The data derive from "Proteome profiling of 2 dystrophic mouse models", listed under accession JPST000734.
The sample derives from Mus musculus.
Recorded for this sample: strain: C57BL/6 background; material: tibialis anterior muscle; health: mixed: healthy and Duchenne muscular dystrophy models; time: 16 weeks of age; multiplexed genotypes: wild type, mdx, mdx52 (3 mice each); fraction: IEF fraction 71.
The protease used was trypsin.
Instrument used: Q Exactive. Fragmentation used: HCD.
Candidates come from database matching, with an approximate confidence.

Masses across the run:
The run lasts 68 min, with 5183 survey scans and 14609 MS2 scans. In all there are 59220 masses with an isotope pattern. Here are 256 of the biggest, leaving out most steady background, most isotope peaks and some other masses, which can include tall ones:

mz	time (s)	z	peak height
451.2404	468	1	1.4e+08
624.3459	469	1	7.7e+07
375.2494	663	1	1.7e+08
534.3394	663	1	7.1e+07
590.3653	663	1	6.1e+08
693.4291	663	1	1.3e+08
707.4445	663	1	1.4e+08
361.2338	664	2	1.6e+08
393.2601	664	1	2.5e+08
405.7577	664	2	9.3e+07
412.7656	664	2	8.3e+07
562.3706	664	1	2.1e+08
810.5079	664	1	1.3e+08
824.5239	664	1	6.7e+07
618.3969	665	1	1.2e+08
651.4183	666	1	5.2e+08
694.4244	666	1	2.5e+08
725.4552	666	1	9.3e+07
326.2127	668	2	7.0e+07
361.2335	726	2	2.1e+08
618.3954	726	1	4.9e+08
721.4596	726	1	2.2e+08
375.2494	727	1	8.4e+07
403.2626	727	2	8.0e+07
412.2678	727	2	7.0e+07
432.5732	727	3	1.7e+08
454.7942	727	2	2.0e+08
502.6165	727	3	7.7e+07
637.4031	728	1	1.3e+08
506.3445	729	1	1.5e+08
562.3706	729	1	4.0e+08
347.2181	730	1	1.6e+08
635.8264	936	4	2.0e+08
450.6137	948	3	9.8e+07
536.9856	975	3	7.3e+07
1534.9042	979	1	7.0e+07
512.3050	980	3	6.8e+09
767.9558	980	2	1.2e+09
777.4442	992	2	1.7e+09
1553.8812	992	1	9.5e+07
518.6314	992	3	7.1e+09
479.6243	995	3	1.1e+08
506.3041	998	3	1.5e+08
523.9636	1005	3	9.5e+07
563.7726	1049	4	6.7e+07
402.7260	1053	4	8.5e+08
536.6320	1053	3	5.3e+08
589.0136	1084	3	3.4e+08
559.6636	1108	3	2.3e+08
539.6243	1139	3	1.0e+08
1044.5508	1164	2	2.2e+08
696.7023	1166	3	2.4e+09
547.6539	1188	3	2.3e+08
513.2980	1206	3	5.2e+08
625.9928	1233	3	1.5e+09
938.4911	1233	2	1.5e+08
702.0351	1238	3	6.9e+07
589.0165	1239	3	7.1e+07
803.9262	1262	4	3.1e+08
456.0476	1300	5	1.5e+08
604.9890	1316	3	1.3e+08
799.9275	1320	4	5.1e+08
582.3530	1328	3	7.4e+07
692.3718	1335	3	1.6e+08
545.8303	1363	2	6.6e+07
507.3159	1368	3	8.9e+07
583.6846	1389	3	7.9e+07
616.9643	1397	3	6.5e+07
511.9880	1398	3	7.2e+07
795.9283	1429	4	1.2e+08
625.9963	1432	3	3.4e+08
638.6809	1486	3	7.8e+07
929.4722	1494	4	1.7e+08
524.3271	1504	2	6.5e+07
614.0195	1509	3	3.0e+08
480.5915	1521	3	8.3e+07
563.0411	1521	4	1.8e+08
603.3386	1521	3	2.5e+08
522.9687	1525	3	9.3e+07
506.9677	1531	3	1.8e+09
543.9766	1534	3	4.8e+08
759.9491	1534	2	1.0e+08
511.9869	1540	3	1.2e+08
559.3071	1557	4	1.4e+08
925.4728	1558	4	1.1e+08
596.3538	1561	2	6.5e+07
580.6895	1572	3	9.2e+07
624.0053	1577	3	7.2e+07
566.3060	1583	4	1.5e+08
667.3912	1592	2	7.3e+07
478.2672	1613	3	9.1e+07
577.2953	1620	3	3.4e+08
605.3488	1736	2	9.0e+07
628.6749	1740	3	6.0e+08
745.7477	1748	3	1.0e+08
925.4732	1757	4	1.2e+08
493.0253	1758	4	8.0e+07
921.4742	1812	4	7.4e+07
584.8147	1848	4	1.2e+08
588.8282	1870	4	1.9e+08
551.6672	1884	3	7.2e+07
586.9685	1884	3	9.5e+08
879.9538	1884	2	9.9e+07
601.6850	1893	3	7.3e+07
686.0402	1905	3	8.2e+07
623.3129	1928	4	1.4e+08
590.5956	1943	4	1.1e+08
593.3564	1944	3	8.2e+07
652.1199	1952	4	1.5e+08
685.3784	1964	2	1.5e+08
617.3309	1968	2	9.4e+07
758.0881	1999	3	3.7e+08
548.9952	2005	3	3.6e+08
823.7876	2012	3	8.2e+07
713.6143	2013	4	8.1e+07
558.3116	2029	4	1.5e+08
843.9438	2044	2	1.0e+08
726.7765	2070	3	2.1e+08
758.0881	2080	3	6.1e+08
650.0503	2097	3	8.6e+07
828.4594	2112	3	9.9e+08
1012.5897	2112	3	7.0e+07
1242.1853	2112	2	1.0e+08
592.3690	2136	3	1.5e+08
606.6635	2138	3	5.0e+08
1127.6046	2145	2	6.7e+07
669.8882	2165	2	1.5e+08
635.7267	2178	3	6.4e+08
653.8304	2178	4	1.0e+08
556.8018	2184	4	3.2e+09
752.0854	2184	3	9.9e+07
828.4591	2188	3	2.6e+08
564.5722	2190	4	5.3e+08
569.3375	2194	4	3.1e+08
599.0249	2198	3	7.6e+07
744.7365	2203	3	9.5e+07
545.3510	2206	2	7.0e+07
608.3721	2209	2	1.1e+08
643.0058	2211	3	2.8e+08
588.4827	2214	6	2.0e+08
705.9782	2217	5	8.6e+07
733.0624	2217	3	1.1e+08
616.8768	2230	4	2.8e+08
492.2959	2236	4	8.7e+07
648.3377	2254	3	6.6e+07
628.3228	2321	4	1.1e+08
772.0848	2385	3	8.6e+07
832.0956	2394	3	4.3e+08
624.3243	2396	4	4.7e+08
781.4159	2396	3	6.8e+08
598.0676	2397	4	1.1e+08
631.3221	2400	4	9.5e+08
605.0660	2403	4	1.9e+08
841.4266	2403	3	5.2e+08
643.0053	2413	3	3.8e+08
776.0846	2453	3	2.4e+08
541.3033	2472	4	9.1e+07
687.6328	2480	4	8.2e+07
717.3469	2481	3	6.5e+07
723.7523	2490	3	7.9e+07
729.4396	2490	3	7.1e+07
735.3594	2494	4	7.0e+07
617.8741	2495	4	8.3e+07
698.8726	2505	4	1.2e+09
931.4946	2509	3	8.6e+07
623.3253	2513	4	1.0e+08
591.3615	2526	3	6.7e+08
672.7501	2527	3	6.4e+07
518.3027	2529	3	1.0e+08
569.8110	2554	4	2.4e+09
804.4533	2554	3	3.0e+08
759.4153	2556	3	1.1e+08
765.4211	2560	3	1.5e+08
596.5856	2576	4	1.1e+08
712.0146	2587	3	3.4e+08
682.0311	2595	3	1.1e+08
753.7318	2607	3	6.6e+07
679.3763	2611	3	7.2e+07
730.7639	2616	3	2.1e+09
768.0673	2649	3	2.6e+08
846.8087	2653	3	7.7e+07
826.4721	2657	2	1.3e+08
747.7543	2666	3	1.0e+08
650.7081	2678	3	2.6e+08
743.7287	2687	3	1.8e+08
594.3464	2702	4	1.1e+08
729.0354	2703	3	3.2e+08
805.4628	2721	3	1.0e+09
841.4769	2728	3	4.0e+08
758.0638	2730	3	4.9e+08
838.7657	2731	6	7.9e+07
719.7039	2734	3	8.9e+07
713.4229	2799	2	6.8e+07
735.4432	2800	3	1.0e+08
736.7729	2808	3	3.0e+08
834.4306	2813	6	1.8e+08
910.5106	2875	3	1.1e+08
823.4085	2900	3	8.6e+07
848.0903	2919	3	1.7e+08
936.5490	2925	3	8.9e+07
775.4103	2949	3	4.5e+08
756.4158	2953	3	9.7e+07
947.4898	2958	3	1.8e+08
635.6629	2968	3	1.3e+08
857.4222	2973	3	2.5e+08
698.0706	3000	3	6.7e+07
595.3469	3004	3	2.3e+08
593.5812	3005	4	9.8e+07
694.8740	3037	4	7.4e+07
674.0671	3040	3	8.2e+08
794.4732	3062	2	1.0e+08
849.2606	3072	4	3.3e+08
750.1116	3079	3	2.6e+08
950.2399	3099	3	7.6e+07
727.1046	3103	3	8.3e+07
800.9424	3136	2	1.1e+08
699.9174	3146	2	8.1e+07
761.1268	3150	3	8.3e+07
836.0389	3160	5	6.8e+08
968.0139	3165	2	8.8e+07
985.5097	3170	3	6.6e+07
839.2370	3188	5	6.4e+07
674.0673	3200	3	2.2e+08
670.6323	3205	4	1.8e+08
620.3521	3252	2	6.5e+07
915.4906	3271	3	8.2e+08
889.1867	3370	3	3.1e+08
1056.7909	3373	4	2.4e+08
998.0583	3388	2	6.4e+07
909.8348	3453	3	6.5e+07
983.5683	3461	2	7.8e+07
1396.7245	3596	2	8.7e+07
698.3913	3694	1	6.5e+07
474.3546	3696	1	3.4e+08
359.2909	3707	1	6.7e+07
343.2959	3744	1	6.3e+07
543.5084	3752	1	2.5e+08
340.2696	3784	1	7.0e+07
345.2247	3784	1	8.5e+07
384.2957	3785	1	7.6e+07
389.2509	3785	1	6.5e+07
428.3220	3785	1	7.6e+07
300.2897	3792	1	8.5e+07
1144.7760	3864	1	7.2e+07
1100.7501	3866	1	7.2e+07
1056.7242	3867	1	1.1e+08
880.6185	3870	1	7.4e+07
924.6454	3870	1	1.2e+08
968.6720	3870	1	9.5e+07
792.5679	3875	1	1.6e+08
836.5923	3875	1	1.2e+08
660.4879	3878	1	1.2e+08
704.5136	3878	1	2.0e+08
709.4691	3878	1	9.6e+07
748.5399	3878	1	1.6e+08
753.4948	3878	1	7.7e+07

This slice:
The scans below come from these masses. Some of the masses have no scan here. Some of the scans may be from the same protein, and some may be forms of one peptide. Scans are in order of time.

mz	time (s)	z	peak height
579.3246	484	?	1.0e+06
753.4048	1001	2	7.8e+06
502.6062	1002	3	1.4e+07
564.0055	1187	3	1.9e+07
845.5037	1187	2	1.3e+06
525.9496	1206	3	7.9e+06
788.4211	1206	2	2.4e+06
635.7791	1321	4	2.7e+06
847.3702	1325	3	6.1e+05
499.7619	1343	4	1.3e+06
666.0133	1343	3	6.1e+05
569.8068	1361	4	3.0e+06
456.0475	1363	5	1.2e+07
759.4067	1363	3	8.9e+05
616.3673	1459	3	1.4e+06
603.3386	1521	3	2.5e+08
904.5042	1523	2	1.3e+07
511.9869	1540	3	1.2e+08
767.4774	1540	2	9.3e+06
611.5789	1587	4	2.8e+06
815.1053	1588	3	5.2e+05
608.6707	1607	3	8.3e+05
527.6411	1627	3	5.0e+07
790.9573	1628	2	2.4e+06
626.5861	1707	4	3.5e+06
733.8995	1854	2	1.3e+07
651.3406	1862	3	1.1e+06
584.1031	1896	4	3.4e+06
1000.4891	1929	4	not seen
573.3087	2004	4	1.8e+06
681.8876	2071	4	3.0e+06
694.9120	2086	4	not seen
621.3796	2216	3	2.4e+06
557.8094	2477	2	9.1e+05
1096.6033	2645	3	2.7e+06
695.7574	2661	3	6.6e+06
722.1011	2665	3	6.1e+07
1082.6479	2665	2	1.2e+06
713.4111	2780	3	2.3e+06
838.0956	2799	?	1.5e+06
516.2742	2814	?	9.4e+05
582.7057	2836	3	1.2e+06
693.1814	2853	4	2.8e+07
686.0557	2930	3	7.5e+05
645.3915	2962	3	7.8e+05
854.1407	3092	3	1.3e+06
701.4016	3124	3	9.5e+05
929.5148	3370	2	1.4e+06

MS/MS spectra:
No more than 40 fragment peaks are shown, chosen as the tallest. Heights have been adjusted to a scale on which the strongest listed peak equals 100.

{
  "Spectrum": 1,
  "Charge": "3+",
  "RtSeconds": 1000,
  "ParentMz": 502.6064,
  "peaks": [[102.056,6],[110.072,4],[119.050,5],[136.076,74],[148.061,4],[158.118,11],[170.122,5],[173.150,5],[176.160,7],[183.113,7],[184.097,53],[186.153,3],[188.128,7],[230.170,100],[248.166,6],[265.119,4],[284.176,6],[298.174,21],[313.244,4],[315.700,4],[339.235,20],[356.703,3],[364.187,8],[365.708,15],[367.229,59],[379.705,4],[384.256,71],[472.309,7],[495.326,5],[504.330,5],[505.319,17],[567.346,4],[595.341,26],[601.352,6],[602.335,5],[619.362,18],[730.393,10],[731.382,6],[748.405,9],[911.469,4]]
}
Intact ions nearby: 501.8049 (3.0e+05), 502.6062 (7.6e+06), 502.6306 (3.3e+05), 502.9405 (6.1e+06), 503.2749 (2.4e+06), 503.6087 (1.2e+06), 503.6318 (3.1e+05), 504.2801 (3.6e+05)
Marked peaks:
  148.061 y1
  505.319 y2
  619.362 y3
  748.405 y4
  911.469 y5
  367.229 b1
  595.341 b2
  298.174 b2^2
  379.705 b3^2
  601.352 y3-H2O
  602.335 y3-NH3
  730.393 y4-H2O
  731.382 y4-NH3
  339.235 a1
  567.346 a2
  472.309 internal NK(tmt)
  102.056 Imm-E
  110.072 Imm-H
  136.076 Imm-Y
  230.170 tag ion
Peptide candidates:
* (tmt)-HK(succ)YENK(tmt)E (prob. 90%)

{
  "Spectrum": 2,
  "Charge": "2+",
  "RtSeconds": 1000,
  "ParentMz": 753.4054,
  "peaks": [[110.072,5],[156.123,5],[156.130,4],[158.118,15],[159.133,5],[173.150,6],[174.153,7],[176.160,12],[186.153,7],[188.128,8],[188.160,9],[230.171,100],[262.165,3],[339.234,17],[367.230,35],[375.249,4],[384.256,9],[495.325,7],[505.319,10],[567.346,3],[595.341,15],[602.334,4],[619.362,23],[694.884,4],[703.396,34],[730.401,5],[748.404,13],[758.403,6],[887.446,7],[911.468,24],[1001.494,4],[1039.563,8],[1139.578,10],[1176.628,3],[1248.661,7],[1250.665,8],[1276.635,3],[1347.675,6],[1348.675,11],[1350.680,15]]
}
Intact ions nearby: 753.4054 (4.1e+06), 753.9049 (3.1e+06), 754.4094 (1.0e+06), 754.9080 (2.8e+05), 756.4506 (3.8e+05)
The same neutral mass as scan 1, at another charge and at about the same time. Shared peaks include that scan's b1, b2, y2, y3, y4 and y5.
Marked peaks:
  505.319 y2
  619.362 y3
  748.404 y4
  911.468 y5
  1139.578 y6
  367.230 b1
  595.341 b2
  758.403 b3
  887.446 b4
  1001.494 b5
  602.334 y3-NH3
  339.234 a1
  567.346 a2
  110.072 Imm-H
  230.171 tag ion
Peptide candidates:
* (tmt)-HK(succ)YENK(tmt)E (prob. 90%)

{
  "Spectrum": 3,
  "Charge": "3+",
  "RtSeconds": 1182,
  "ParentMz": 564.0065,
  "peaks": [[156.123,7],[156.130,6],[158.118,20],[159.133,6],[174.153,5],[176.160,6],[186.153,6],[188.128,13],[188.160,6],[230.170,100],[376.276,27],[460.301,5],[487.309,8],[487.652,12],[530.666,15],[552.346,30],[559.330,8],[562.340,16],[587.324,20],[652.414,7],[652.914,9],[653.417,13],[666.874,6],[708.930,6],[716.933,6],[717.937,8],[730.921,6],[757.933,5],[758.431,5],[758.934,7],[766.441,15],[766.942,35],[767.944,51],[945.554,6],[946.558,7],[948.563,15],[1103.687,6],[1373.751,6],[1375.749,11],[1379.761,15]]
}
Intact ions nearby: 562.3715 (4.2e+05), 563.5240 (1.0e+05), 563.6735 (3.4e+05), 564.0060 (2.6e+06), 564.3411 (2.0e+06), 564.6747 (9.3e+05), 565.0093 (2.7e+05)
Marked peaks:
  376.276 y1
  562.340 y3
  460.301 y4^2
  1103.687 y6
  552.346 y6^2
  587.324 b2
  487.309 y2-H2O
  559.330 a2
  230.170 tag ion
Peptide candidates:
* (tmt)-EK(succ)PSK(tmt)GEK(tmt) (prob. 90%)

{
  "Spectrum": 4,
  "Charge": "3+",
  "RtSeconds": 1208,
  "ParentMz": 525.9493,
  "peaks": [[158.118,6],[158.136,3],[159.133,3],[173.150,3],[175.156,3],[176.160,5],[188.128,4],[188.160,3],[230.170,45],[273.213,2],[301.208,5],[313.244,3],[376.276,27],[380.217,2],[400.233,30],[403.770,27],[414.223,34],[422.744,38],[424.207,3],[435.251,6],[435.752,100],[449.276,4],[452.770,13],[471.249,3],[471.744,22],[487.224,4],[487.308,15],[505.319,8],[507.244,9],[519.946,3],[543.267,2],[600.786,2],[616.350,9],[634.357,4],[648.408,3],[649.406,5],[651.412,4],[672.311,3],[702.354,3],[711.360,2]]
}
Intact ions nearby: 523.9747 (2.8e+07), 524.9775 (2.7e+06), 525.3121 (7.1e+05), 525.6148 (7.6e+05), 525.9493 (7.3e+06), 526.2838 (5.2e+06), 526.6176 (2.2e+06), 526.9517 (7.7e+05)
Marked peaks:
  376.276 y1
  505.319 y2
  672.311 y3
  301.208 b1
  452.770 b4^2
  600.786 b6^2
  487.308 y2-H2O
  273.213 a1
  519.946 parent-H2O^3
  230.170 tag ion
Peptide candidates:
* (tmt)-AMK(tmt)DEEK(tmt) and a calcium ion in place of two protons (+37.947 Da), position not fixed by the fragments (prob. 90%)

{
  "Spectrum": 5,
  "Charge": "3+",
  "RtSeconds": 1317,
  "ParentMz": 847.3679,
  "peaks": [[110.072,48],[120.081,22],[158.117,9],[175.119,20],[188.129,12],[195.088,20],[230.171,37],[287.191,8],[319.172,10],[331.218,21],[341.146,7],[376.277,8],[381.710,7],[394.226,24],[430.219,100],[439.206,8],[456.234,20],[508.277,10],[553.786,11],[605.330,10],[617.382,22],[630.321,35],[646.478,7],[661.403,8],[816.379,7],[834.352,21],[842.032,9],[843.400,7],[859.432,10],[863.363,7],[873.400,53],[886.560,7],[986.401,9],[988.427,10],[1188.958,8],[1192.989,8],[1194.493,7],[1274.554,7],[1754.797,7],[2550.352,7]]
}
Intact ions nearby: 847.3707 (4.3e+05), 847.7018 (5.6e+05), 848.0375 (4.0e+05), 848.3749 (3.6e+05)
Marked peaks:
  175.119 y1
  319.172 y3
  456.234 y4
  816.379 y7
  873.400 y8
  988.427 y9
  331.218 b1
  859.432 b5
  430.219 b5^2
  834.352 b11^2
  986.401 b14^2
  439.206 y4-NH3
  630.321 b3-NH3
  195.088 internal HG
  341.146 internal PDQ
  110.072 Imm-H
  120.081 Imm-F
  230.171 tag ion
Peptide candidates:
* (tmt)-TC(cam)RPDQFEC(cam)EDGSC(cam)IHGSR (prob. 99%)

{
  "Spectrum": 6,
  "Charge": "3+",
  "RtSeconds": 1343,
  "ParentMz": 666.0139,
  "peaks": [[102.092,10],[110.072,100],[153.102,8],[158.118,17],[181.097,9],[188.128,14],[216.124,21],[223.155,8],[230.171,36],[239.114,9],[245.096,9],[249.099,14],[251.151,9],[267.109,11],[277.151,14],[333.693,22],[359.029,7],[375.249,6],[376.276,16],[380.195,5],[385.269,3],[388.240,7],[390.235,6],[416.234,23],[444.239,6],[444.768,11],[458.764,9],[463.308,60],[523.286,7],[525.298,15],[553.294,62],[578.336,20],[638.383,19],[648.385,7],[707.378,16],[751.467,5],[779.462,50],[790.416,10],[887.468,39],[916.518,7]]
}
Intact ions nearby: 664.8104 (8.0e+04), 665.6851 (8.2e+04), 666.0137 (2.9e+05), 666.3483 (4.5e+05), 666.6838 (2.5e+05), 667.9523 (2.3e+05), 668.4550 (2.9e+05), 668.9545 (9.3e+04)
Marked peaks:
  376.276 y1
  463.308 y2
  578.336 y3
  707.378 y4
  416.234 b2
  553.294 b3
  277.151 b3^2
  333.693 b4^2
  779.462 b5
  390.235 b5^2
  916.518 b6
  458.764 b6^2
  523.286 b7^2
  223.155 y2-H2O^2
  790.416 y5-CH4SO
  887.468 y6-CH4SO
  388.240 a2
  525.298 a3
  751.467 a5
  239.114 internal EH-CO
  245.096 internal PM(ox)
  249.099 internal EH-H2O
  251.151 internal HL
  267.109 internal EH
  380.195 internal EHL
  110.072 Imm-H
  230.171 tag ion
Peptide candidates:
* (tmt)-GEHLLHEPM(ox)EDSK(tmt) (prob. 99%)

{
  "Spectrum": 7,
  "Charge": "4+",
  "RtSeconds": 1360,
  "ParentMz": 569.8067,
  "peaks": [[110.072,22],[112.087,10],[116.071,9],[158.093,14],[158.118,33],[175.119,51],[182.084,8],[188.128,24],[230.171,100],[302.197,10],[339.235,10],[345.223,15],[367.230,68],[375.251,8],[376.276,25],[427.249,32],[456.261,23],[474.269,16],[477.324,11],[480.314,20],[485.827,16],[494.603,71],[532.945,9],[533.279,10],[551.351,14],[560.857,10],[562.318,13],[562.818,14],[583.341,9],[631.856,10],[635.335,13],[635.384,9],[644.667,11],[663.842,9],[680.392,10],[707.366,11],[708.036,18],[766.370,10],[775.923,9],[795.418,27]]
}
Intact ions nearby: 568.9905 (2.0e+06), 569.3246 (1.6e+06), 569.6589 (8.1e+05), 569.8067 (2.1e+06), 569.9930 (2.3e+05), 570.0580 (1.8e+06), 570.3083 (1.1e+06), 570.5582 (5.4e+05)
Marked peaks:
  175.119 y1
  345.223 y3
  474.269 y4
  766.370 y6
  562.318 y7^2
  427.249 y8^3
  494.603 y10^3
  532.945 y11^3
  367.230 b1
  480.314 b2
  551.351 b3
  680.392 b4
  795.418 b5
  644.667 b12^3
  158.093 y1-NH3
  456.261 y4-H2O
  631.856 y8-NH3^2
  339.235 a1
  110.072 Imm-H
  112.087 Imm-R-NH3
  230.171 tag ion
  533.279 y11^3 M+1
  562.818 y7^2 M+1
Peptide candidates:
* (tmt)-HIAEDSDRK(tmt)YEEVAR (prob. 99%)

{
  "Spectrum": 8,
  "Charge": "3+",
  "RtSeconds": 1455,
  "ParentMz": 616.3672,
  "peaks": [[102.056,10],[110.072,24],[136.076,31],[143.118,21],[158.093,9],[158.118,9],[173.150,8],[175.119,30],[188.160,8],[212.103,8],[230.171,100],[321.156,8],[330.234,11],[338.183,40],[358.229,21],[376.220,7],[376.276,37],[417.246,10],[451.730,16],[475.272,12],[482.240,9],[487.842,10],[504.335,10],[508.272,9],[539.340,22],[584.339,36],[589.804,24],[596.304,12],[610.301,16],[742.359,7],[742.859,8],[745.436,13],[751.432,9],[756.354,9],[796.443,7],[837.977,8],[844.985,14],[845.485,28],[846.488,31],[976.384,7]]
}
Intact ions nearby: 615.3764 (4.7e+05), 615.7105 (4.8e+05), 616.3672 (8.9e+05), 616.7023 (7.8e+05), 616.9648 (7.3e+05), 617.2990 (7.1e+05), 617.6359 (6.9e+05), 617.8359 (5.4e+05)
Marked peaks:
  376.276 y1
  504.335 y2
  487.842 y4^2
  745.436 y9^2
  358.229 b1
  330.234 a1
  102.056 Imm-E
  230.171 tag ion
Peptide candidates:
* (tmt)-QAGEEEK(tmt)LQK(tmt) (prob. 90%)

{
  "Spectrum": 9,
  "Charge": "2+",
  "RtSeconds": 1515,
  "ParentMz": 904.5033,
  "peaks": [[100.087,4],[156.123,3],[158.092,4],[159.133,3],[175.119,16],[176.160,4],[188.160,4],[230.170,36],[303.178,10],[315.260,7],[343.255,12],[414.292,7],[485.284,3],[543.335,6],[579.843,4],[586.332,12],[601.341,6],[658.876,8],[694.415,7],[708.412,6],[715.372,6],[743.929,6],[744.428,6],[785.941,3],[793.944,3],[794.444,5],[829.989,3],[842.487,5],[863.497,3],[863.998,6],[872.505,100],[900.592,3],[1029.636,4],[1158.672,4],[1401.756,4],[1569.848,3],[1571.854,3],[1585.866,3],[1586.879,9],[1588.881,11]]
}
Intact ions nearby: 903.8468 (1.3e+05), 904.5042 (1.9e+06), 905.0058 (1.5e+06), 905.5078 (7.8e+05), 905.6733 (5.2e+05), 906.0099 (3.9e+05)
Marked peaks:
  175.119 y1
  343.255 b1
  414.292 b2
  543.335 b3
  900.592 b4
  1029.636 b5
  1158.672 b6
  579.843 b6^2
  658.876 b8^2
  708.412 b9^2
  743.929 b10^2
  158.092 y1-NH3
  485.284 y5-CH4SO
  586.332 y6-CH4SO
  715.372 y7-CH4SO
  1401.756 y11-CH4SO
  315.260 a1
  872.505 parent-CH4SO^2
  230.170 tag ion
  744.428 b10^2 M+1
Peptide candidates:
* (tmt)-LAEK(tmt)EETGVAM(ox)R (prob. 99%)

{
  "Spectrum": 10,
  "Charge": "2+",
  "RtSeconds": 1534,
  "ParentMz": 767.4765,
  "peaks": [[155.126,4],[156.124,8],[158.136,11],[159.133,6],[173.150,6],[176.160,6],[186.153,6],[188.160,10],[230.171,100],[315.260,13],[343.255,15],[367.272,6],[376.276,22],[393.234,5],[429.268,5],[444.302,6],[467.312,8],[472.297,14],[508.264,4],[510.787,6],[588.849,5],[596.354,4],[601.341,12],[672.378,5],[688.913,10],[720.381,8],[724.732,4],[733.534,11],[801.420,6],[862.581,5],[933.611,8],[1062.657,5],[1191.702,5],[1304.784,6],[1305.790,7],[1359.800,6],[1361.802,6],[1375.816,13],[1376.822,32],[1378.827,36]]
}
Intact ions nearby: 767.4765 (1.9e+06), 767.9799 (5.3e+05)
Marked peaks:
  376.276 y1
  733.534 y2
  862.581 y3
  933.611 y4
  467.312 y4^2
  1062.657 y5
  1191.702 y6
  596.354 y6^2
  343.255 b1
  472.297 b2
  601.341 b3
  672.378 b4
  801.420 b5
  315.260 a1
  444.302 a2
  230.171 tag ion
Peptide candidates:
* (tmt)-LEQ(deam)AEK(tmt)K(tmt) (prob. 99%)

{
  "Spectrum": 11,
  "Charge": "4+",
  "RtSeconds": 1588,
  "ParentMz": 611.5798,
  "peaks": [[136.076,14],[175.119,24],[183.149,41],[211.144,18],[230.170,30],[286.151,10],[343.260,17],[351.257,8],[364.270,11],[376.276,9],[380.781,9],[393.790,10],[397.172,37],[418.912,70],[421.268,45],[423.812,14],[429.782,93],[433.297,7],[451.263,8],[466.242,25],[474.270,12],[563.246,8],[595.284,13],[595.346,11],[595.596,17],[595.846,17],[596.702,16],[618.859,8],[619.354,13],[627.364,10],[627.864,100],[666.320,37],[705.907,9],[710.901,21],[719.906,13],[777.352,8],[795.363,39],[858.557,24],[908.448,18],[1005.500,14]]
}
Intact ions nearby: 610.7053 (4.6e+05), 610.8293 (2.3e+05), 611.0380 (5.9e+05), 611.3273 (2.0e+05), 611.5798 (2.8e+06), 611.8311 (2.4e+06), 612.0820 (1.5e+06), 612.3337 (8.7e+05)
Marked peaks:
  175.119 y1
  466.242 y3
  595.284 y4
  666.320 y5
  795.363 y6
  908.448 y7
  1005.500 y8
  858.557 b3
  429.782 b3^2
  627.864 b7^2
  418.912 b7^3
  451.263 b8^3
  719.906 b9^2
  286.151 y2-NH3
  777.352 y6-H2O
  421.268 b3-NH3^2
  618.859 b7-H2O^2
  619.354 b7-NH3^2
  710.901 b9-H2O^2
  183.149 internal PL-CO
  211.144 internal PL
  397.172 internal DPPS
  136.076 Imm-Y
  230.170 tag ion
Peptide candidates:
* (tmt)-K(tmt)RDPPSDPSPLEAEYQR (prob. 99%)

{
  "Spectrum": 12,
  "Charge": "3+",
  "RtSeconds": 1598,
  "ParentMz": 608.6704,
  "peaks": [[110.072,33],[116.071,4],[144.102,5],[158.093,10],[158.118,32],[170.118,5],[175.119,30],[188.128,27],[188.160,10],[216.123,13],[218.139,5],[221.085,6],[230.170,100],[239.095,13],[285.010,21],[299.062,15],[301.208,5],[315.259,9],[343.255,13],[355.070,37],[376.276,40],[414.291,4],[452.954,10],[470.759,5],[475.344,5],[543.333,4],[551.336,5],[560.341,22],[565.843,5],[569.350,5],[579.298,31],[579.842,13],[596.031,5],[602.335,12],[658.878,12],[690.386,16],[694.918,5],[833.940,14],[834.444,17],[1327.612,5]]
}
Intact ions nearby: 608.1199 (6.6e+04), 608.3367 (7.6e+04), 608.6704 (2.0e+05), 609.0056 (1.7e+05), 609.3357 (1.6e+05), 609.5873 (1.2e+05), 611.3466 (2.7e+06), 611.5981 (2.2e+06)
Against scan 9, this peptide measures about 16.00 Da heavier. Recurring here: that scan's b1, b2, b3, b6^2, b8^2 and y1.
Marked peaks:
  175.119 y1
  343.255 b1
  414.291 b2
  543.333 b3
  579.842 b6^2
  658.878 b8^2
  158.093 y1-NH3
  315.259 a1
  230.170 tag ion
Peptide candidates:
* (tmt)-LAEK(tmt)EETGVAM(diox)R (prob. 85%)

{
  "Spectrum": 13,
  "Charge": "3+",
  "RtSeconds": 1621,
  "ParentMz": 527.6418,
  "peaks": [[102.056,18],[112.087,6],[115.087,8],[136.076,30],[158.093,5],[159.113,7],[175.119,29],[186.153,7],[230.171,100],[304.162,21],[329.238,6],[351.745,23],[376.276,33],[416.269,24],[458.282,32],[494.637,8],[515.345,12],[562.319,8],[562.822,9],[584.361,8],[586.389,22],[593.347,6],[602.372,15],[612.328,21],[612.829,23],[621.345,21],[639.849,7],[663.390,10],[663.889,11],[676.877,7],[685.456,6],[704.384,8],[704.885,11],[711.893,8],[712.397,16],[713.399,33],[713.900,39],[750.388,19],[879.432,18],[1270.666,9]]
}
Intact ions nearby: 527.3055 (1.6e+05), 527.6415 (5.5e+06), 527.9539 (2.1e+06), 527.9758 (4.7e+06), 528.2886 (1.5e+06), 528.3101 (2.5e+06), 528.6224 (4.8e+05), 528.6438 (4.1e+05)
Marked peaks:
  376.276 y1
  351.745 y4^2
  416.269 y5^2
  562.319 y7^2
  458.282 b1
  621.345 b2
  750.388 b3
  879.432 b4
  586.389 y3-NH3
  685.456 y4-NH3
  593.347 a2
  102.056 Imm-E
  112.087 Imm-R-NH3
  136.076 Imm-Y
  230.171 tag ion
  562.822 y7^2 M+1
Peptide candidates:
* (tmt)-K(succ)YEEVARK(tmt) (prob. 90%)

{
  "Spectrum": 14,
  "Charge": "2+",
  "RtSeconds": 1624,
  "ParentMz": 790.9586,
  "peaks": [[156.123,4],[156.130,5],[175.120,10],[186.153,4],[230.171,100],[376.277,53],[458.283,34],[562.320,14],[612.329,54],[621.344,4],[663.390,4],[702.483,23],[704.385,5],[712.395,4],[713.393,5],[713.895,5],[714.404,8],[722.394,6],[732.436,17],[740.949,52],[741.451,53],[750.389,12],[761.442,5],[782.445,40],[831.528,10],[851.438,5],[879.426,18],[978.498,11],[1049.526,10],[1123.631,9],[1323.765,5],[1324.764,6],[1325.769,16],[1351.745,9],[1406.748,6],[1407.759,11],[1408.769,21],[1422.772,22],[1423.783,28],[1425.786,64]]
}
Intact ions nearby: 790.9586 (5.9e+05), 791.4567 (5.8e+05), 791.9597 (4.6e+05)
The same neutral mass as scan 13, at another charge and at about the same time. Shared peaks include scan 13's b1, b2, b3, b4, y1 and y7^2.
Marked peaks:
  376.277 y1
  702.483 y4
  831.528 y5
  1123.631 y7
  562.320 y7^2
  458.283 b1
  621.344 b2
  750.389 b3
  879.426 b4
  978.498 b5
  1049.526 b6
  722.394 a3
  851.438 a4
  782.445 parent-NH3^2
  230.171 tag ion
Peptide candidates:
* (tmt)-K(succ)YEEVARK(tmt) (prob. 90%)

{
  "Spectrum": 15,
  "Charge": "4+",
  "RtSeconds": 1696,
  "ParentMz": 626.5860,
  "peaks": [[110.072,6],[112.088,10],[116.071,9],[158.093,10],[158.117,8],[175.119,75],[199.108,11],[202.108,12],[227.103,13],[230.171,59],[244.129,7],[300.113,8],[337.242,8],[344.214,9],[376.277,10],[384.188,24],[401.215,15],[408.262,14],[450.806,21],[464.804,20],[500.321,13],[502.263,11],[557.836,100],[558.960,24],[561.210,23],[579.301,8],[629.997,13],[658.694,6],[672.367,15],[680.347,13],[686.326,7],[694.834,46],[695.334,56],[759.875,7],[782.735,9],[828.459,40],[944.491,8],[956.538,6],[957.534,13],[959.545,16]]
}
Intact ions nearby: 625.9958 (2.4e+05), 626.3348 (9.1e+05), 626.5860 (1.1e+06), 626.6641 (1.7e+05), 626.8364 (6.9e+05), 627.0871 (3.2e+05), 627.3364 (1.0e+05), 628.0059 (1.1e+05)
Marked peaks:
  175.119 y1
  401.215 y3
  502.263 y4
  672.367 y6
  828.459 y8
  694.834 y12^2
  344.214 b1
  408.262 b4^2
  464.804 b5^2
  500.321 b6^2
  557.836 b7^2
  558.960 b11^3
  944.491 b14^2
  629.997 b14^3
  158.093 y1-NH3
  384.188 y3-NH3
  686.326 y12-NH3^2
  199.108 internal TP
  227.103 internal PE
  561.210 internal DC(cam)RE
  112.088 Imm-R-NH3
  230.171 tag ion
  695.334 y12^2 M+1
Peptide candidates:
* (tmt)-NK(tmt)GGLADC(cam)REN(deam)GVGITPER with an M+1 precursor (prob. 90%)

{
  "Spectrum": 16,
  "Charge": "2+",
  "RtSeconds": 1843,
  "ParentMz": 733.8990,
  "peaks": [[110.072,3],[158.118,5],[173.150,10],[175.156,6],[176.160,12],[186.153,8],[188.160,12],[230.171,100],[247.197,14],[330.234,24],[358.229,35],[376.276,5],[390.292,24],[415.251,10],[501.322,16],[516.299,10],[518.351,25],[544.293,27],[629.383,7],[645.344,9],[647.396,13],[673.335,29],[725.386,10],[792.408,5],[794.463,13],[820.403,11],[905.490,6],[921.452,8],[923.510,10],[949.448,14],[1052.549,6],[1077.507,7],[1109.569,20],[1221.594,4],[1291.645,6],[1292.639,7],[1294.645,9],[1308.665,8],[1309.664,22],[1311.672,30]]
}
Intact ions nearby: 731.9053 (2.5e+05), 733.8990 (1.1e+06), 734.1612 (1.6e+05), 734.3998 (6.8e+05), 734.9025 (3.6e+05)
Marked peaks: no assignments
Peptide candidates: not identified

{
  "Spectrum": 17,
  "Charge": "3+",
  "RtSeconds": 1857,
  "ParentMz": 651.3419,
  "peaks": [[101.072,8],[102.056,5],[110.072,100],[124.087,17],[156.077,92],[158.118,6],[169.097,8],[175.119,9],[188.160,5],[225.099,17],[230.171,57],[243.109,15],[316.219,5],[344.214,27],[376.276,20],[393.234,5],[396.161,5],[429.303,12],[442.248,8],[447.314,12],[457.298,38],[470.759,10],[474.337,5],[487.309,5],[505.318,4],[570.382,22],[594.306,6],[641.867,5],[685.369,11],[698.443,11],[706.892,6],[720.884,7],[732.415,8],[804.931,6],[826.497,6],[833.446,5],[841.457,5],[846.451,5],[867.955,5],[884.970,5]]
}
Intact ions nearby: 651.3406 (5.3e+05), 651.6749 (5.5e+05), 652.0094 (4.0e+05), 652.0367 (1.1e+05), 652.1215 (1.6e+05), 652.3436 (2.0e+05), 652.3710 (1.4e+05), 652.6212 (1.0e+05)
Marked peaks:
  156.077 y1
  243.109 y2
  344.214 b1
  457.298 b2
  570.382 b3
  698.443 b4
  826.497 b5
  685.369 b9^2
  720.884 b10^2
  804.931 b12^2
  225.099 y2-H2O
  846.451 b13-H2O^2
  316.219 a1
  429.303 a2
  169.097 internal AP
  101.072 Imm-Q
  102.056 Imm-E
  110.072 Imm-H
  230.171 tag ion
Peptide candidates:
* (tmt)-NLLQQEEERAPATSH (prob. 99%)

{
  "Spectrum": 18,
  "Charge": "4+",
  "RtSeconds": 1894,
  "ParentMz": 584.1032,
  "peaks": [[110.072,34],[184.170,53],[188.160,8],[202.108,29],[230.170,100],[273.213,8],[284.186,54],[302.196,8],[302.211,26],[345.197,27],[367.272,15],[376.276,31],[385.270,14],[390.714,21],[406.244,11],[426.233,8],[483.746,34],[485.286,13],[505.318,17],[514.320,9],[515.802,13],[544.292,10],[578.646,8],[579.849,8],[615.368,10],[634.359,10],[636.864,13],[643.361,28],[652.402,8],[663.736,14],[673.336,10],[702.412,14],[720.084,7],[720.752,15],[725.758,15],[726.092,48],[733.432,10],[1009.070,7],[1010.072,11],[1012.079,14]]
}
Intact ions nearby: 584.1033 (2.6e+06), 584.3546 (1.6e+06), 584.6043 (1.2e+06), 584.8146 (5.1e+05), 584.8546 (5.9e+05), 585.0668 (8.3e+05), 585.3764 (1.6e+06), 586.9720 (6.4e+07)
Marked peaks:
  376.276 y1
  367.272 y2^2
  652.402 y7^2
  663.736 y11^3
  345.197 b1
  544.292 b3
  673.336 b4
  515.802 b5^2
  636.864 b7^2
  579.849 parent-NH3^4
  230.170 tag ion
Peptide candidates:
* (tmt)-DAQEK(tmt)LEQAEK(tmt)K(tmt) (prob. 99%)

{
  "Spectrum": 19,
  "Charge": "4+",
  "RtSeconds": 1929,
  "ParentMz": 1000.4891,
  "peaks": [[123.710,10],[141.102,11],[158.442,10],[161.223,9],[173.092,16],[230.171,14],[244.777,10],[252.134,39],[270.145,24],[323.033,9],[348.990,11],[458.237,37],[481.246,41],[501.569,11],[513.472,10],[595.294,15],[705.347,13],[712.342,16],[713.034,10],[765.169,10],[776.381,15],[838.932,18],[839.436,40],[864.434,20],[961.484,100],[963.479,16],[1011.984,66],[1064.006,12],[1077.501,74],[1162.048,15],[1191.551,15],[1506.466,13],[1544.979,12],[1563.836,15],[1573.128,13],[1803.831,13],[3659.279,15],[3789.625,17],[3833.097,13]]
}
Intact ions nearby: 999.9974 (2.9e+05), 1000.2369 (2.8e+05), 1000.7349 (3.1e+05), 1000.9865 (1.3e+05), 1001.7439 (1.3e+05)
Marked peaks:
  458.237 y4
  595.294 y5
  864.434 y8
  961.484 y9
  481.246 y9^2
  705.347 b5
  776.381 b6
  1191.551 b10
  839.436 b12^2
  1011.984 b15^2
  1077.501 b16^2
  173.092 internal AT
  252.134 internal PAT-H2O
  270.145 internal PAT
  230.171 tag ion
Peptide candidates:
* (tmt)-GGMTEAAQTDK(tmt)Q(deam)C(cam)GQMPATATTAAAQPPTAHGPER with an M+1 precursor (prob. 75%)
* (tmt)-GGMTEAAQTDK(tmt)QC(cam)GQ(deam)MPATATTAAAQPPTAHGPER with an M+1 precursor (prob. 15%)

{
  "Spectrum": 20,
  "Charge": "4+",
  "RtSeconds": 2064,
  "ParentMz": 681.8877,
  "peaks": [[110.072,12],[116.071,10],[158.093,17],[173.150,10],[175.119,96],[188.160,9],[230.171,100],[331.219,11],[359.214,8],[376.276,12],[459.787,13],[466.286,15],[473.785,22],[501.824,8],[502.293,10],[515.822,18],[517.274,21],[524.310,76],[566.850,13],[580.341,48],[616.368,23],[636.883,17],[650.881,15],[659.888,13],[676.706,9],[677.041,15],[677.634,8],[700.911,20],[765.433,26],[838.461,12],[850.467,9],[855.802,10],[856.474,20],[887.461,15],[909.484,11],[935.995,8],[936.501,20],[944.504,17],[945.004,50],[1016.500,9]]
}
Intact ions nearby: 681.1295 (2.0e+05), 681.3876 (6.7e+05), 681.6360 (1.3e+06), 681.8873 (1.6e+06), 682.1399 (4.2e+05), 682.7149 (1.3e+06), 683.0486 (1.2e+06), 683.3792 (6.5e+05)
Marked peaks:
  175.119 y1
  359.214 b1
  473.785 b4^2
  524.310 b5^2
  616.368 b7^2
  659.888 b8^2
  838.461 b11^2
  158.093 y1-NH3
  944.504 y15-H2O^2
  945.004 y15-NH3^2
  650.881 b8-H2O^2
  331.219 a1
  230.171 tag ion
Peptide candidates:
* (tmt)-EK(tmt)TETLASLEDTK(tmt)QTNAR with an M+2 precursor (prob. 90%)

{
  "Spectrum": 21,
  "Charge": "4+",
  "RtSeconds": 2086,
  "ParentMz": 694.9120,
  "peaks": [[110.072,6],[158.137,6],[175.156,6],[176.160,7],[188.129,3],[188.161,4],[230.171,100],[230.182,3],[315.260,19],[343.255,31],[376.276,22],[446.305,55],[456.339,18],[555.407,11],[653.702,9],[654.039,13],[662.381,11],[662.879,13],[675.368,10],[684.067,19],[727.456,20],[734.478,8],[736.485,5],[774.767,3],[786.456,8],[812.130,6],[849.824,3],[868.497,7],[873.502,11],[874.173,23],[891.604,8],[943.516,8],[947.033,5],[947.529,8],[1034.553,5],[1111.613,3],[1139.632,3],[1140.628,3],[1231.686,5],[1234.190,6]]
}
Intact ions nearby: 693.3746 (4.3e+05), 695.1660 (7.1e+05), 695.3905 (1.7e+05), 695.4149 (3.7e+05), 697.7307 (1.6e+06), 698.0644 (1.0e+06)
Marked peaks:
  376.276 y1
  891.604 y4
  446.305 y4^2
  684.067 y13^3
  1111.613 y15^2
  812.130 y17^3
  343.255 b1
  456.339 b2
  555.407 b3
  727.456 b5
  786.456 b11^2
  943.516 b14^2
  315.260 a1
  230.171 tag ion
Peptide candidates:
* (tmt)-IIVGDATEK(tmt)GEAQDASK(tmt)K(tmt) (prob. 90%)

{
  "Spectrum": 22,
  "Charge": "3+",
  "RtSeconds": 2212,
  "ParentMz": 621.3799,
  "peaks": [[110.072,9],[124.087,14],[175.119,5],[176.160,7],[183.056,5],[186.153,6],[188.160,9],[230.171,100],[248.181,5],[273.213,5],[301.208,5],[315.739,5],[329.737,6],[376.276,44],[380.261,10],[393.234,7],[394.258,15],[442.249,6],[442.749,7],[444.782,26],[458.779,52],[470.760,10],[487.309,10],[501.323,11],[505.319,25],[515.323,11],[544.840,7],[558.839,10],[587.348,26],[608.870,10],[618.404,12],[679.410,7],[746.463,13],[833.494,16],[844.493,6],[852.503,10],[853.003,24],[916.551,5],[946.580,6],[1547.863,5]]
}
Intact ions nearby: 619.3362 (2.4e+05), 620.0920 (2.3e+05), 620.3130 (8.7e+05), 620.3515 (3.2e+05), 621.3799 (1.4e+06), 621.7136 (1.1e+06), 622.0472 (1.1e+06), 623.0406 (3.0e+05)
Marked peaks:
  376.276 y1
  505.319 y2
  618.404 y3
  746.463 y5
  833.494 y6
  946.580 y7
  301.208 b1
  329.737 b2^2
  394.258 b3^2
  916.551 b4
  458.779 b4^2
  515.323 b5^2
  558.839 b6^2
  587.348 b7^2
  679.410 b9^2
  487.309 y2-H2O
  273.213 a1
  230.171 tag ion
Peptide candidates:
* (tmt)-AK(tmt)EELSGALEK(tmt) (prob. 99%)

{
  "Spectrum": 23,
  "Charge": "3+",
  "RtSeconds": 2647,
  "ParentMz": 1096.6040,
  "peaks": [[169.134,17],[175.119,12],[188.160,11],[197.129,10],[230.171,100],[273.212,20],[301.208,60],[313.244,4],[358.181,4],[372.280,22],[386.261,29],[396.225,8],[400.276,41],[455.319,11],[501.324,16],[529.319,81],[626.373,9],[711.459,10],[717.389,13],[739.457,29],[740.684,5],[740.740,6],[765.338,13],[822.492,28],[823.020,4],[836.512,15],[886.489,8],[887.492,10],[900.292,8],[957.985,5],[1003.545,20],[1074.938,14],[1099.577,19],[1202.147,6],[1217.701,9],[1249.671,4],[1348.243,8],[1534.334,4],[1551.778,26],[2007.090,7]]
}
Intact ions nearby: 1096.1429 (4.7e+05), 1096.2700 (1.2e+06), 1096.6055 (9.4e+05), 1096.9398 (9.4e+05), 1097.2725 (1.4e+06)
Marked peaks:
  175.119 y1
  717.389 y6
  1099.577 y10
  1551.778 y15
  1003.545 y17^2
  301.208 b1
  400.276 b2
  529.319 b3
  626.373 b4
  739.457 b5
  886.489 b6
  822.492 b6-CH4SO
  273.212 a1
  372.280 a2
  501.324 a3
  711.459 a5
  1074.938 parent-CH4SO^3
  169.134 internal PV-CO
  197.129 internal PV
  358.181 internal PLM(ox)
  396.225 internal PVAQ
  455.319 internal PK(tmt)
  230.171 tag ion
  887.492 b6 M+1
Peptide candidates:
* (tmt)-AVEPLM(ox)PVAQPK(tmt)PSGPNPGVEATLQER with an M+1 precursor (prob. 90%)

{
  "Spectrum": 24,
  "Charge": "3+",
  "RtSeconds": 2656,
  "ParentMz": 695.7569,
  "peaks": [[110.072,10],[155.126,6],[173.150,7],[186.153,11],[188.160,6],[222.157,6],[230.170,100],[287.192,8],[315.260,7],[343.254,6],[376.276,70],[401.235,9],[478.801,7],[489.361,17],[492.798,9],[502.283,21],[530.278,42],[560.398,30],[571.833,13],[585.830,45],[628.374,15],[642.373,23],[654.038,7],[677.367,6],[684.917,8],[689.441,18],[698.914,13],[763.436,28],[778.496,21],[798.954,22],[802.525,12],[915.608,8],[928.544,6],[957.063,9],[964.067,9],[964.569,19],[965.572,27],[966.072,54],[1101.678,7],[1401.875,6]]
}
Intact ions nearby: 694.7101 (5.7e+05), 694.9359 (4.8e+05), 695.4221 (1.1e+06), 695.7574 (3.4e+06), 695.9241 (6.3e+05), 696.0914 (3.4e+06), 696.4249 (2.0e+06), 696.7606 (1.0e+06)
Marked peaks:
  376.276 y1
  489.361 y2
  560.398 y3
  689.441 y4
  802.525 y5
  915.608 y6
  1101.678 y8
  778.496 y10^2
  287.192 b1
  401.235 b3
  530.278 b4
  492.798 b6^2
  585.830 b8^2
  642.373 b9^2
  698.914 b10^2
  763.436 b11^2
  798.954 b12^2
  502.283 a4
  230.170 tag ion
Peptide candidates:
* (tmt)-GGGEPK(tmt)GELLEAIK(tmt) (prob. 99%)

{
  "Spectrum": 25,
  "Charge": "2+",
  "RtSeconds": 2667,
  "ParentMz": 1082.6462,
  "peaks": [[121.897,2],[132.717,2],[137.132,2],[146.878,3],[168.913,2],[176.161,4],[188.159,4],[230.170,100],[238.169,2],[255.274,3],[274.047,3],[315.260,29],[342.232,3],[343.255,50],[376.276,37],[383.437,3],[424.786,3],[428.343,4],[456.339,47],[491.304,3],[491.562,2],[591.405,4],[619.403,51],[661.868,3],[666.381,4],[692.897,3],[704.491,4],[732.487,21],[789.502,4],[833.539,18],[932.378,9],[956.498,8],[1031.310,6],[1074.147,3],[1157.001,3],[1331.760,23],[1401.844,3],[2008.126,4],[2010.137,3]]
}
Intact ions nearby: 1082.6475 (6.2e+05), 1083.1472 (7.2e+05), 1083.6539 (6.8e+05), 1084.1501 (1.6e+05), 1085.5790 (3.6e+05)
Marked peaks:
  376.276 y1
  491.304 y2
  1331.760 y7
  666.381 y7^2
  343.255 b1
  456.339 b2
  619.403 b3
  732.487 b4
  833.539 b5
  315.260 a1
  428.343 a2
  591.405 a3
  704.491 a4
  230.170 tag ion
Peptide candidates:
* (tmt)-ILYLTPEQEK(tmt)DK(tmt) (prob. 99%)

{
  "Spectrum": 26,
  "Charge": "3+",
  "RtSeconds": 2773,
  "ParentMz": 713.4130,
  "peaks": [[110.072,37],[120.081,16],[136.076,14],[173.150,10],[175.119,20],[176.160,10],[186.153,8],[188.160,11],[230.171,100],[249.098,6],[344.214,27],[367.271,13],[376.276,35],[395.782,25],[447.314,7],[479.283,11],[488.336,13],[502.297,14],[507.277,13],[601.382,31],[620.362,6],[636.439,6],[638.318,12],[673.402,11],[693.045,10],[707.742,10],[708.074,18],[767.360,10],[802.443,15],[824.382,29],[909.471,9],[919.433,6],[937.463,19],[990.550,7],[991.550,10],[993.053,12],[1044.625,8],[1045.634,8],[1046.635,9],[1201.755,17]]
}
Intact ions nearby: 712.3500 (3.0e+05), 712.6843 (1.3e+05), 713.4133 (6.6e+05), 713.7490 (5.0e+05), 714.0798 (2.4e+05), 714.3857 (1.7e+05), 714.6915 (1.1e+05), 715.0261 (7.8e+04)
Marked peaks:
  376.276 y1
  367.271 y2^2
  488.336 y4^2
  1201.755 y6
  601.382 y6^2
  344.214 b1
  507.277 b2
  638.318 b3
  767.360 b4
  824.382 b5
  937.463 b6
  479.283 a2
  909.471 a6
  707.742 parent-NH3^3
  136.076 Imm-Y
  230.171 tag ion
  708.074 parent-NH3^3 M+1
Peptide candidates:
* (tmt)-NYMEGLPELEK(tmt)K(tmt) (prob. 99%)

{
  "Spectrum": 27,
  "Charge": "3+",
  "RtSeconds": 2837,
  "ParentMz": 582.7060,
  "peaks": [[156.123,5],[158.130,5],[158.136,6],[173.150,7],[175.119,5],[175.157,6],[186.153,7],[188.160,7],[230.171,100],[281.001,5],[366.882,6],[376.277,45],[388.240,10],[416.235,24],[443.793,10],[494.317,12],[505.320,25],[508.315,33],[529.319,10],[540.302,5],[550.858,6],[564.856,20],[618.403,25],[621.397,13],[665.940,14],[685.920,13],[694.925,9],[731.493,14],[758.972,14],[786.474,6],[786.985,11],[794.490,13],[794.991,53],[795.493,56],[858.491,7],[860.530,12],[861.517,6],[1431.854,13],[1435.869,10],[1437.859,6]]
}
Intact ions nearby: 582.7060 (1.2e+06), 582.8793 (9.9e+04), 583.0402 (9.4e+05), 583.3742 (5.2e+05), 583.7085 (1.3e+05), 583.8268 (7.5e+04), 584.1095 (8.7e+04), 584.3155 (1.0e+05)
Marked peaks:
  376.277 y1
  505.320 y2
  618.403 y3
  731.493 y4
  860.530 y5
  665.940 y7^2
  416.235 b2
  529.319 b3
  443.793 b4^2
  508.315 b5^2
  564.856 b6^2
  621.397 b7^2
  685.920 b8^2
  388.240 a2
  230.171 tag ion
Peptide candidates:
* (tmt)-GELK(tmt)ELLEK(tmt) (prob. 98%)

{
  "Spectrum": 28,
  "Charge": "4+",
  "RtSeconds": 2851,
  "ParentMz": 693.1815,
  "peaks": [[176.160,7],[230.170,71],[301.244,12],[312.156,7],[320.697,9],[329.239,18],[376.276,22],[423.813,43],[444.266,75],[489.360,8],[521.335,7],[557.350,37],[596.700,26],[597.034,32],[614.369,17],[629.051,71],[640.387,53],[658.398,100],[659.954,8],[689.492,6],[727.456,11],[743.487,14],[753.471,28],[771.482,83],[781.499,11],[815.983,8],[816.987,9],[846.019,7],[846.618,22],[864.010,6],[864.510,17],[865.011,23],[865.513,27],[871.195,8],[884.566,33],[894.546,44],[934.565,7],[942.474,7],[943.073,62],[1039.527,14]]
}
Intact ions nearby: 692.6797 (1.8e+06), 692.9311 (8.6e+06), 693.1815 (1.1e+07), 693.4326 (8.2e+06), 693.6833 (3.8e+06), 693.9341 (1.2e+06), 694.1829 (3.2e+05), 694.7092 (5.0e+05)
Marked peaks:
  376.276 y1
  489.360 y2
  846.618 y3
  423.813 y3^2
  659.954 y5^2
  781.499 y7^2
  521.335 y7^3
  846.019 y8^2
  894.546 y9^2
  596.700 y9^3
  943.073 y10^2
  629.051 y10^3
  329.239 b1
  444.266 b2
  557.350 b3
  658.398 b4
  771.482 b5
  884.566 b6
  934.565 y10-NH3^2
  640.387 b4-H2O
  753.471 b5-H2O
  301.244 a1
  743.487 a5
  942.474 internal PENEK(tmt)D
  230.170 tag ion
  597.034 y9^3 M+1
Peptide candidates:
* (tmt)-VDITLLPPENEK(tmt)DK(tmt)LK(tmt) with an M+1 precursor (prob. 99%)

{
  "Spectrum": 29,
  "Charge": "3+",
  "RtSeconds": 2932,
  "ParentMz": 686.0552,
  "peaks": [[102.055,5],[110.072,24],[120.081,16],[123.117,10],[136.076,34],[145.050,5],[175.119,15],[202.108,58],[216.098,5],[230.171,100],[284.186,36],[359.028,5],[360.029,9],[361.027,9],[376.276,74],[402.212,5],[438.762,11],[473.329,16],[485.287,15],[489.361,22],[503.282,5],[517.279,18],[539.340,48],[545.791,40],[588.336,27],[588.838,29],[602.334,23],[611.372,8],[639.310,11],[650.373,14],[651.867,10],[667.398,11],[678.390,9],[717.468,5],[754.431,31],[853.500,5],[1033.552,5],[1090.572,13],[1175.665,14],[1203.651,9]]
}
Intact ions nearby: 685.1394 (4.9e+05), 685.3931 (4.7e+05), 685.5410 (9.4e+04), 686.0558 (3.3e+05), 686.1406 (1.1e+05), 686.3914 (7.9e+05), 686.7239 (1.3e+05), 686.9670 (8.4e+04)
Marked peaks:
  376.276 y1
  539.340 y2
  667.398 y3
  754.431 y4
  853.500 y5
  1033.552 b6
  517.279 b6^2
  1090.572 b7
  545.791 b7^2
  1203.651 b8
  602.334 b8^2
  651.867 b9^2
  650.373 y3-NH3
  611.372 b3-NH3
  1175.665 a8
  216.098 internal SQ
  102.055 Imm-E
  120.081 Imm-F
  136.076 Imm-Y
  230.171 tag ion
Peptide candidates:
* (tmt)-LREFEEGLVSQYK(tmt) (prob. 99%)

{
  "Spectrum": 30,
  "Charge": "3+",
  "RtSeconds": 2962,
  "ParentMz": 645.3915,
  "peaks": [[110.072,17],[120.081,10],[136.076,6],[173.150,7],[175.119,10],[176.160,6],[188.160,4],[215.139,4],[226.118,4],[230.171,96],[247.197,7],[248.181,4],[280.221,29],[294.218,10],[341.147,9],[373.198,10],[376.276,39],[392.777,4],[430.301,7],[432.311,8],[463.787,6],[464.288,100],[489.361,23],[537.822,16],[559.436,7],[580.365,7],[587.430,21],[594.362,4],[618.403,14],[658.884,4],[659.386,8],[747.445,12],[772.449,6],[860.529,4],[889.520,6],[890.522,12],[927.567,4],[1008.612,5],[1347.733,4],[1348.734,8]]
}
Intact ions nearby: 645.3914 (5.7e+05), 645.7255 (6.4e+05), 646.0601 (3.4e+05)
Marked peaks:
  376.276 y1
  489.361 y2
  618.403 y3
  747.445 y4
  860.529 y5
  1347.733 y9
  587.430 b1
  294.218 b1^2
  927.567 b4
  464.288 b4^2
  537.822 b5^2
  594.362 b6^2
  658.884 b7^2
  559.436 a1
  226.118 internal PQ
  341.147 internal PQD
  120.081 Imm-F
  230.171 tag ion
Peptide candidates:
* (tmt)-K(tmt)PQDFLEELK(tmt) (prob. 99%)

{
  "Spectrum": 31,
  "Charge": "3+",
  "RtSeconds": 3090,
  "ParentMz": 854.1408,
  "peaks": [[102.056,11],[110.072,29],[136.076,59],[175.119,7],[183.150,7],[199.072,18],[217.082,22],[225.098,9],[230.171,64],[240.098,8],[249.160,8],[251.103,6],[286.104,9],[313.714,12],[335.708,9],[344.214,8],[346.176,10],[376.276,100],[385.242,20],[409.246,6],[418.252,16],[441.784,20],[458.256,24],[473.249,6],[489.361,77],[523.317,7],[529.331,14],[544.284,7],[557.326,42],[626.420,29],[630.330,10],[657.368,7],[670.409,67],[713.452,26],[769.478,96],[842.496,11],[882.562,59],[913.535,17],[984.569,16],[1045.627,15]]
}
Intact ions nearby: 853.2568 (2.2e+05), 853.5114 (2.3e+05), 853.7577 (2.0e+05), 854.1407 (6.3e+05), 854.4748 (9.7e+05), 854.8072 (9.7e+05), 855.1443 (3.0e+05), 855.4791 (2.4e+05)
Marked peaks:
  376.276 y1
  489.361 y2
  626.420 y3
  313.714 y3^2
  713.452 y4
  842.496 y5
  913.535 y6
  984.569 y7
  344.214 b1
  458.256 b2
  557.326 b3
  670.409 b4
  769.478 b5
  882.562 b6
  1045.627 b7
  529.331 a3
  199.072 internal SE-H2O
  217.082 internal SE
  225.098 internal SH
  251.103 internal YS
  102.056 Imm-E
  110.072 Imm-H
  136.076 Imm-Y
  230.171 tag ion
Peptide candidates:
* (tmt)-NNVLVLYSESEVAAESHLK(tmt) (prob. 99%)

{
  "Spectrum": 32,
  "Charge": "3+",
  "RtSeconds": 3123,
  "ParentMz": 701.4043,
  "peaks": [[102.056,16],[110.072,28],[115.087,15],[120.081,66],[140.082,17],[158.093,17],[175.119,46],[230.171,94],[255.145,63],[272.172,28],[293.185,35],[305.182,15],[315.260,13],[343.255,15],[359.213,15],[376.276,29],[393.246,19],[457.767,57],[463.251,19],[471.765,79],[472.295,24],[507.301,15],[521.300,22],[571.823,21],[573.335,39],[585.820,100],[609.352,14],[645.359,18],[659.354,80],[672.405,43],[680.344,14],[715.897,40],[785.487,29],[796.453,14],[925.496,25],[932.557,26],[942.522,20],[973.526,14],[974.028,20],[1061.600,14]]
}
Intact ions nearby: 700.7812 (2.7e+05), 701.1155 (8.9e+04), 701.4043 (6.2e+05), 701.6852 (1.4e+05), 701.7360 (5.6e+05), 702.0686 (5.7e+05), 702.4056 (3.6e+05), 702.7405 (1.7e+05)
Marked peaks:
  175.119 y1
  272.172 y2
  573.335 y5
  672.405 y6
  785.487 y7
  393.246 y7^2
  932.557 y8
  1061.600 y9
  645.359 y11^2
  343.255 b1
  942.522 b6
  471.765 b6^2
  521.300 b7^2
  585.820 b8^2
  659.354 b9^2
  715.897 b10^2
  158.093 y1-NH3
  255.145 y2-NH3
  796.453 b5-NH3
  925.496 b6-NH3
  463.251 b6-NH3^2
  315.260 a1
  102.056 Imm-E
  120.081 Imm-F
  230.171 tag ion
Peptide candidates:
* (tmt)-LREGQEVEFLVTSLPR (prob. 90%)

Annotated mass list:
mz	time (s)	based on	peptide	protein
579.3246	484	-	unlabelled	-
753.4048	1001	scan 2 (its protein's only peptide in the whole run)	(tmt)-HK(succ)YENK(tmt)E	Uqcr10 (rests on one peptide)
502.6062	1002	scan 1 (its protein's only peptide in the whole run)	(tmt)-HK(succ)YENK(tmt)E	Uqcr10 (rests on one peptide)
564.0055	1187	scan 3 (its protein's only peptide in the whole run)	(tmt)-EK(succ)PSK(tmt)GEK(tmt)	Jsrp1 (rests on one peptide)
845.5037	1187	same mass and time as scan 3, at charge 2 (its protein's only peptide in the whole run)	(tmt)-EK(succ)PSK(tmt)GEK(tmt)	Jsrp1 (rests on one peptide)
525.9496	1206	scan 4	(tmt)-AMK(tmt)DEEK(tmt) with a calcium ion in place of two protons (+37.947 Da) (unlocalised)	Tpm2 (or a close relative)
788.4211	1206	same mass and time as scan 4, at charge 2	(tmt)-AMK(tmt)DEEK(tmt) with a calcium ion in place of two protons (+37.947 Da) (unlocalised)	Tpm2 (or a close relative)
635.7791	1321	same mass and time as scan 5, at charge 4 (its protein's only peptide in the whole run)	(tmt)-TC(cam)RPDQFEC(cam)EDGSC(cam)IHGSR	Vldlr (rests on one peptide)
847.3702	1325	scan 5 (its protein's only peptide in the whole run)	(tmt)-TC(cam)RPDQFEC(cam)EDGSC(cam)IHGSR	Vldlr (rests on one peptide)
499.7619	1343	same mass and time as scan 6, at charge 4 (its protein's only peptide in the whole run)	(tmt)-GEHLLHEPM(ox)EDSK(tmt)	Utrn (rests on one peptide)
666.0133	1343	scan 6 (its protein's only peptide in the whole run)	(tmt)-GEHLLHEPM(ox)EDSK(tmt)	Utrn (rests on one peptide)
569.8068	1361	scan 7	(tmt)-HIAEDSDRK(tmt)YEEVAR	Tpm2
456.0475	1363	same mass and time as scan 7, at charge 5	(tmt)-HIAEDSDRK(tmt)YEEVAR	Tpm2
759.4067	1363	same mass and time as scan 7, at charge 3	(tmt)-HIAEDSDRK(tmt)YEEVAR	Tpm2
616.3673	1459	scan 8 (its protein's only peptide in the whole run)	(tmt)-QAGEEEK(tmt)LQK(tmt)	Abcf1 (rests on one peptide)
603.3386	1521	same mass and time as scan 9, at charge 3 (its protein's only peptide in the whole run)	(tmt)-LAEK(tmt)EETGVAM(ox)R	Tgm2 (rests on one peptide)
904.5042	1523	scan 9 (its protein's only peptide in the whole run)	(tmt)-LAEK(tmt)EETGVAM(ox)R	Tgm2 (rests on one peptide)
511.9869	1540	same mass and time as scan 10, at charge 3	(tmt)-LEQ(deam)AEK(tmt)K(tmt)	Tpm2
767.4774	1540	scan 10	(tmt)-LEQ(deam)AEK(tmt)K(tmt)	Tpm2
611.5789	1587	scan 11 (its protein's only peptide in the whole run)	(tmt)-K(tmt)RDPPSDPSPLEAEYQR	Ptprc (rests on one peptide)
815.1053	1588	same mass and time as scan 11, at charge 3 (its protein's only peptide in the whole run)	(tmt)-K(tmt)RDPPSDPSPLEAEYQR	Ptprc (rests on one peptide)
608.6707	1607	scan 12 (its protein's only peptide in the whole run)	(tmt)-LAEK(tmt)EETGVAM(diox)R	Tgm2 (rests on one peptide)
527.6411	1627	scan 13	(tmt)-K(succ)YEEVARK(tmt)	Tpm2 (or a close relative)
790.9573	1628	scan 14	(tmt)-K(succ)YEEVARK(tmt)	Tpm2 (or a close relative)
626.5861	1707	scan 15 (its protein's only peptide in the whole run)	(tmt)-NK(tmt)GGLADC(cam)REN(deam)GVGITPER with an M+1 precursor	Map4 (rests on one peptide)
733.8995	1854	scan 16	unlabelled	-
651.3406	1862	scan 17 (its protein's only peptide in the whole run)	(tmt)-NLLQQEEERAPATSH	Map4 (rests on one peptide)
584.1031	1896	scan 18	(tmt)-DAQEK(tmt)LEQAEK(tmt)K(tmt)	Tpm2
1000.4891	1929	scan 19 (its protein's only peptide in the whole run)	(tmt)-GGMTEAAQTDK(tmt)Q(deam)C(cam)GQMPATATTAAAQPPTAHGPER with an M+1 precursor (uncertain)	Bag3 (rests on one peptide)
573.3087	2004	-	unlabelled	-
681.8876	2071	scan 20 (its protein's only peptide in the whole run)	(tmt)-EK(tmt)TETLASLEDTK(tmt)QTNAR with an M+2 precursor	Clip1 (rests on one peptide)
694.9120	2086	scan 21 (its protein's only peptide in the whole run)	(tmt)-IIVGDATEK(tmt)GEAQDASK(tmt)K(tmt)	Rbm17 (rests on one peptide)
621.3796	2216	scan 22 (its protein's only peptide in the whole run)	(tmt)-AK(tmt)EELSGALEK(tmt)	Tmf1 (rests on one peptide)
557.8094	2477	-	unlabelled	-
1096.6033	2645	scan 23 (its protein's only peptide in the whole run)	(tmt)-AVEPLM(ox)PVAQPK(tmt)PSGPNPGVEATLQER with an M+1 precursor	Cc2d1a (rests on one peptide)
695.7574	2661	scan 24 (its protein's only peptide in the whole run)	(tmt)-GGGEPK(tmt)GELLEAIK(tmt)	Sod2 (rests on one peptide)
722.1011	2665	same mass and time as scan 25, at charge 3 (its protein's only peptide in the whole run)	(tmt)-ILYLTPEQEK(tmt)DK(tmt)	Etf1 (rests on one peptide)
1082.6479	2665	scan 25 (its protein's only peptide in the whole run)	(tmt)-ILYLTPEQEK(tmt)DK(tmt)	Etf1 (rests on one peptide)
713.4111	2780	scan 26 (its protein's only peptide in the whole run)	(tmt)-NYMEGLPELEK(tmt)K(tmt)	Mapk12 (rests on one peptide)
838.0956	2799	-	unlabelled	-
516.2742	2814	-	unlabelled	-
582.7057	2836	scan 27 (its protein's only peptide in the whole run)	(tmt)-GELK(tmt)ELLEK(tmt)	FLG2 of Homo sapiens, a contaminant (rests on one peptide)
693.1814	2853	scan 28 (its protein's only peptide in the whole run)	(tmt)-VDITLLPPENEK(tmt)DK(tmt)LK(tmt) with an M+1 precursor	Map4 (rests on one peptide)
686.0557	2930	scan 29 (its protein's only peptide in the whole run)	(tmt)-LREFEEGLVSQYK(tmt)	Noc3l (rests on one peptide)
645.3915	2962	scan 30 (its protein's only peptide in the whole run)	(tmt)-K(tmt)PQDFLEELK(tmt)	Thbs4 (rests on one peptide)
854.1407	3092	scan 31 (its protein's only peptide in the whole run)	(tmt)-NNVLVLYSESEVAAESHLK(tmt)	Pdia5 (rests on one peptide)
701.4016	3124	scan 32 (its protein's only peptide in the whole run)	(tmt)-LREGQEVEFLVTSLPR	Lamb2 (rests on one peptide)
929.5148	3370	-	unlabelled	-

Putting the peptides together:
- Scans 4, 7, 10, 13, 14 and 18: 5 peptides of Tropomyosin beta chain (Tpm2, P58774). These scans cover residues 66-77, 134-140 and 153-168 of its 284 residues. 2 of the peptides could also come from a close relative.
- Scans 15, 17 and 28: 3 peptides of Microtubule-associated protein (Map4, A0A0G2JFH2). These scans cover residues 240-254, 845-863 and 971-986 of its 1441 residues.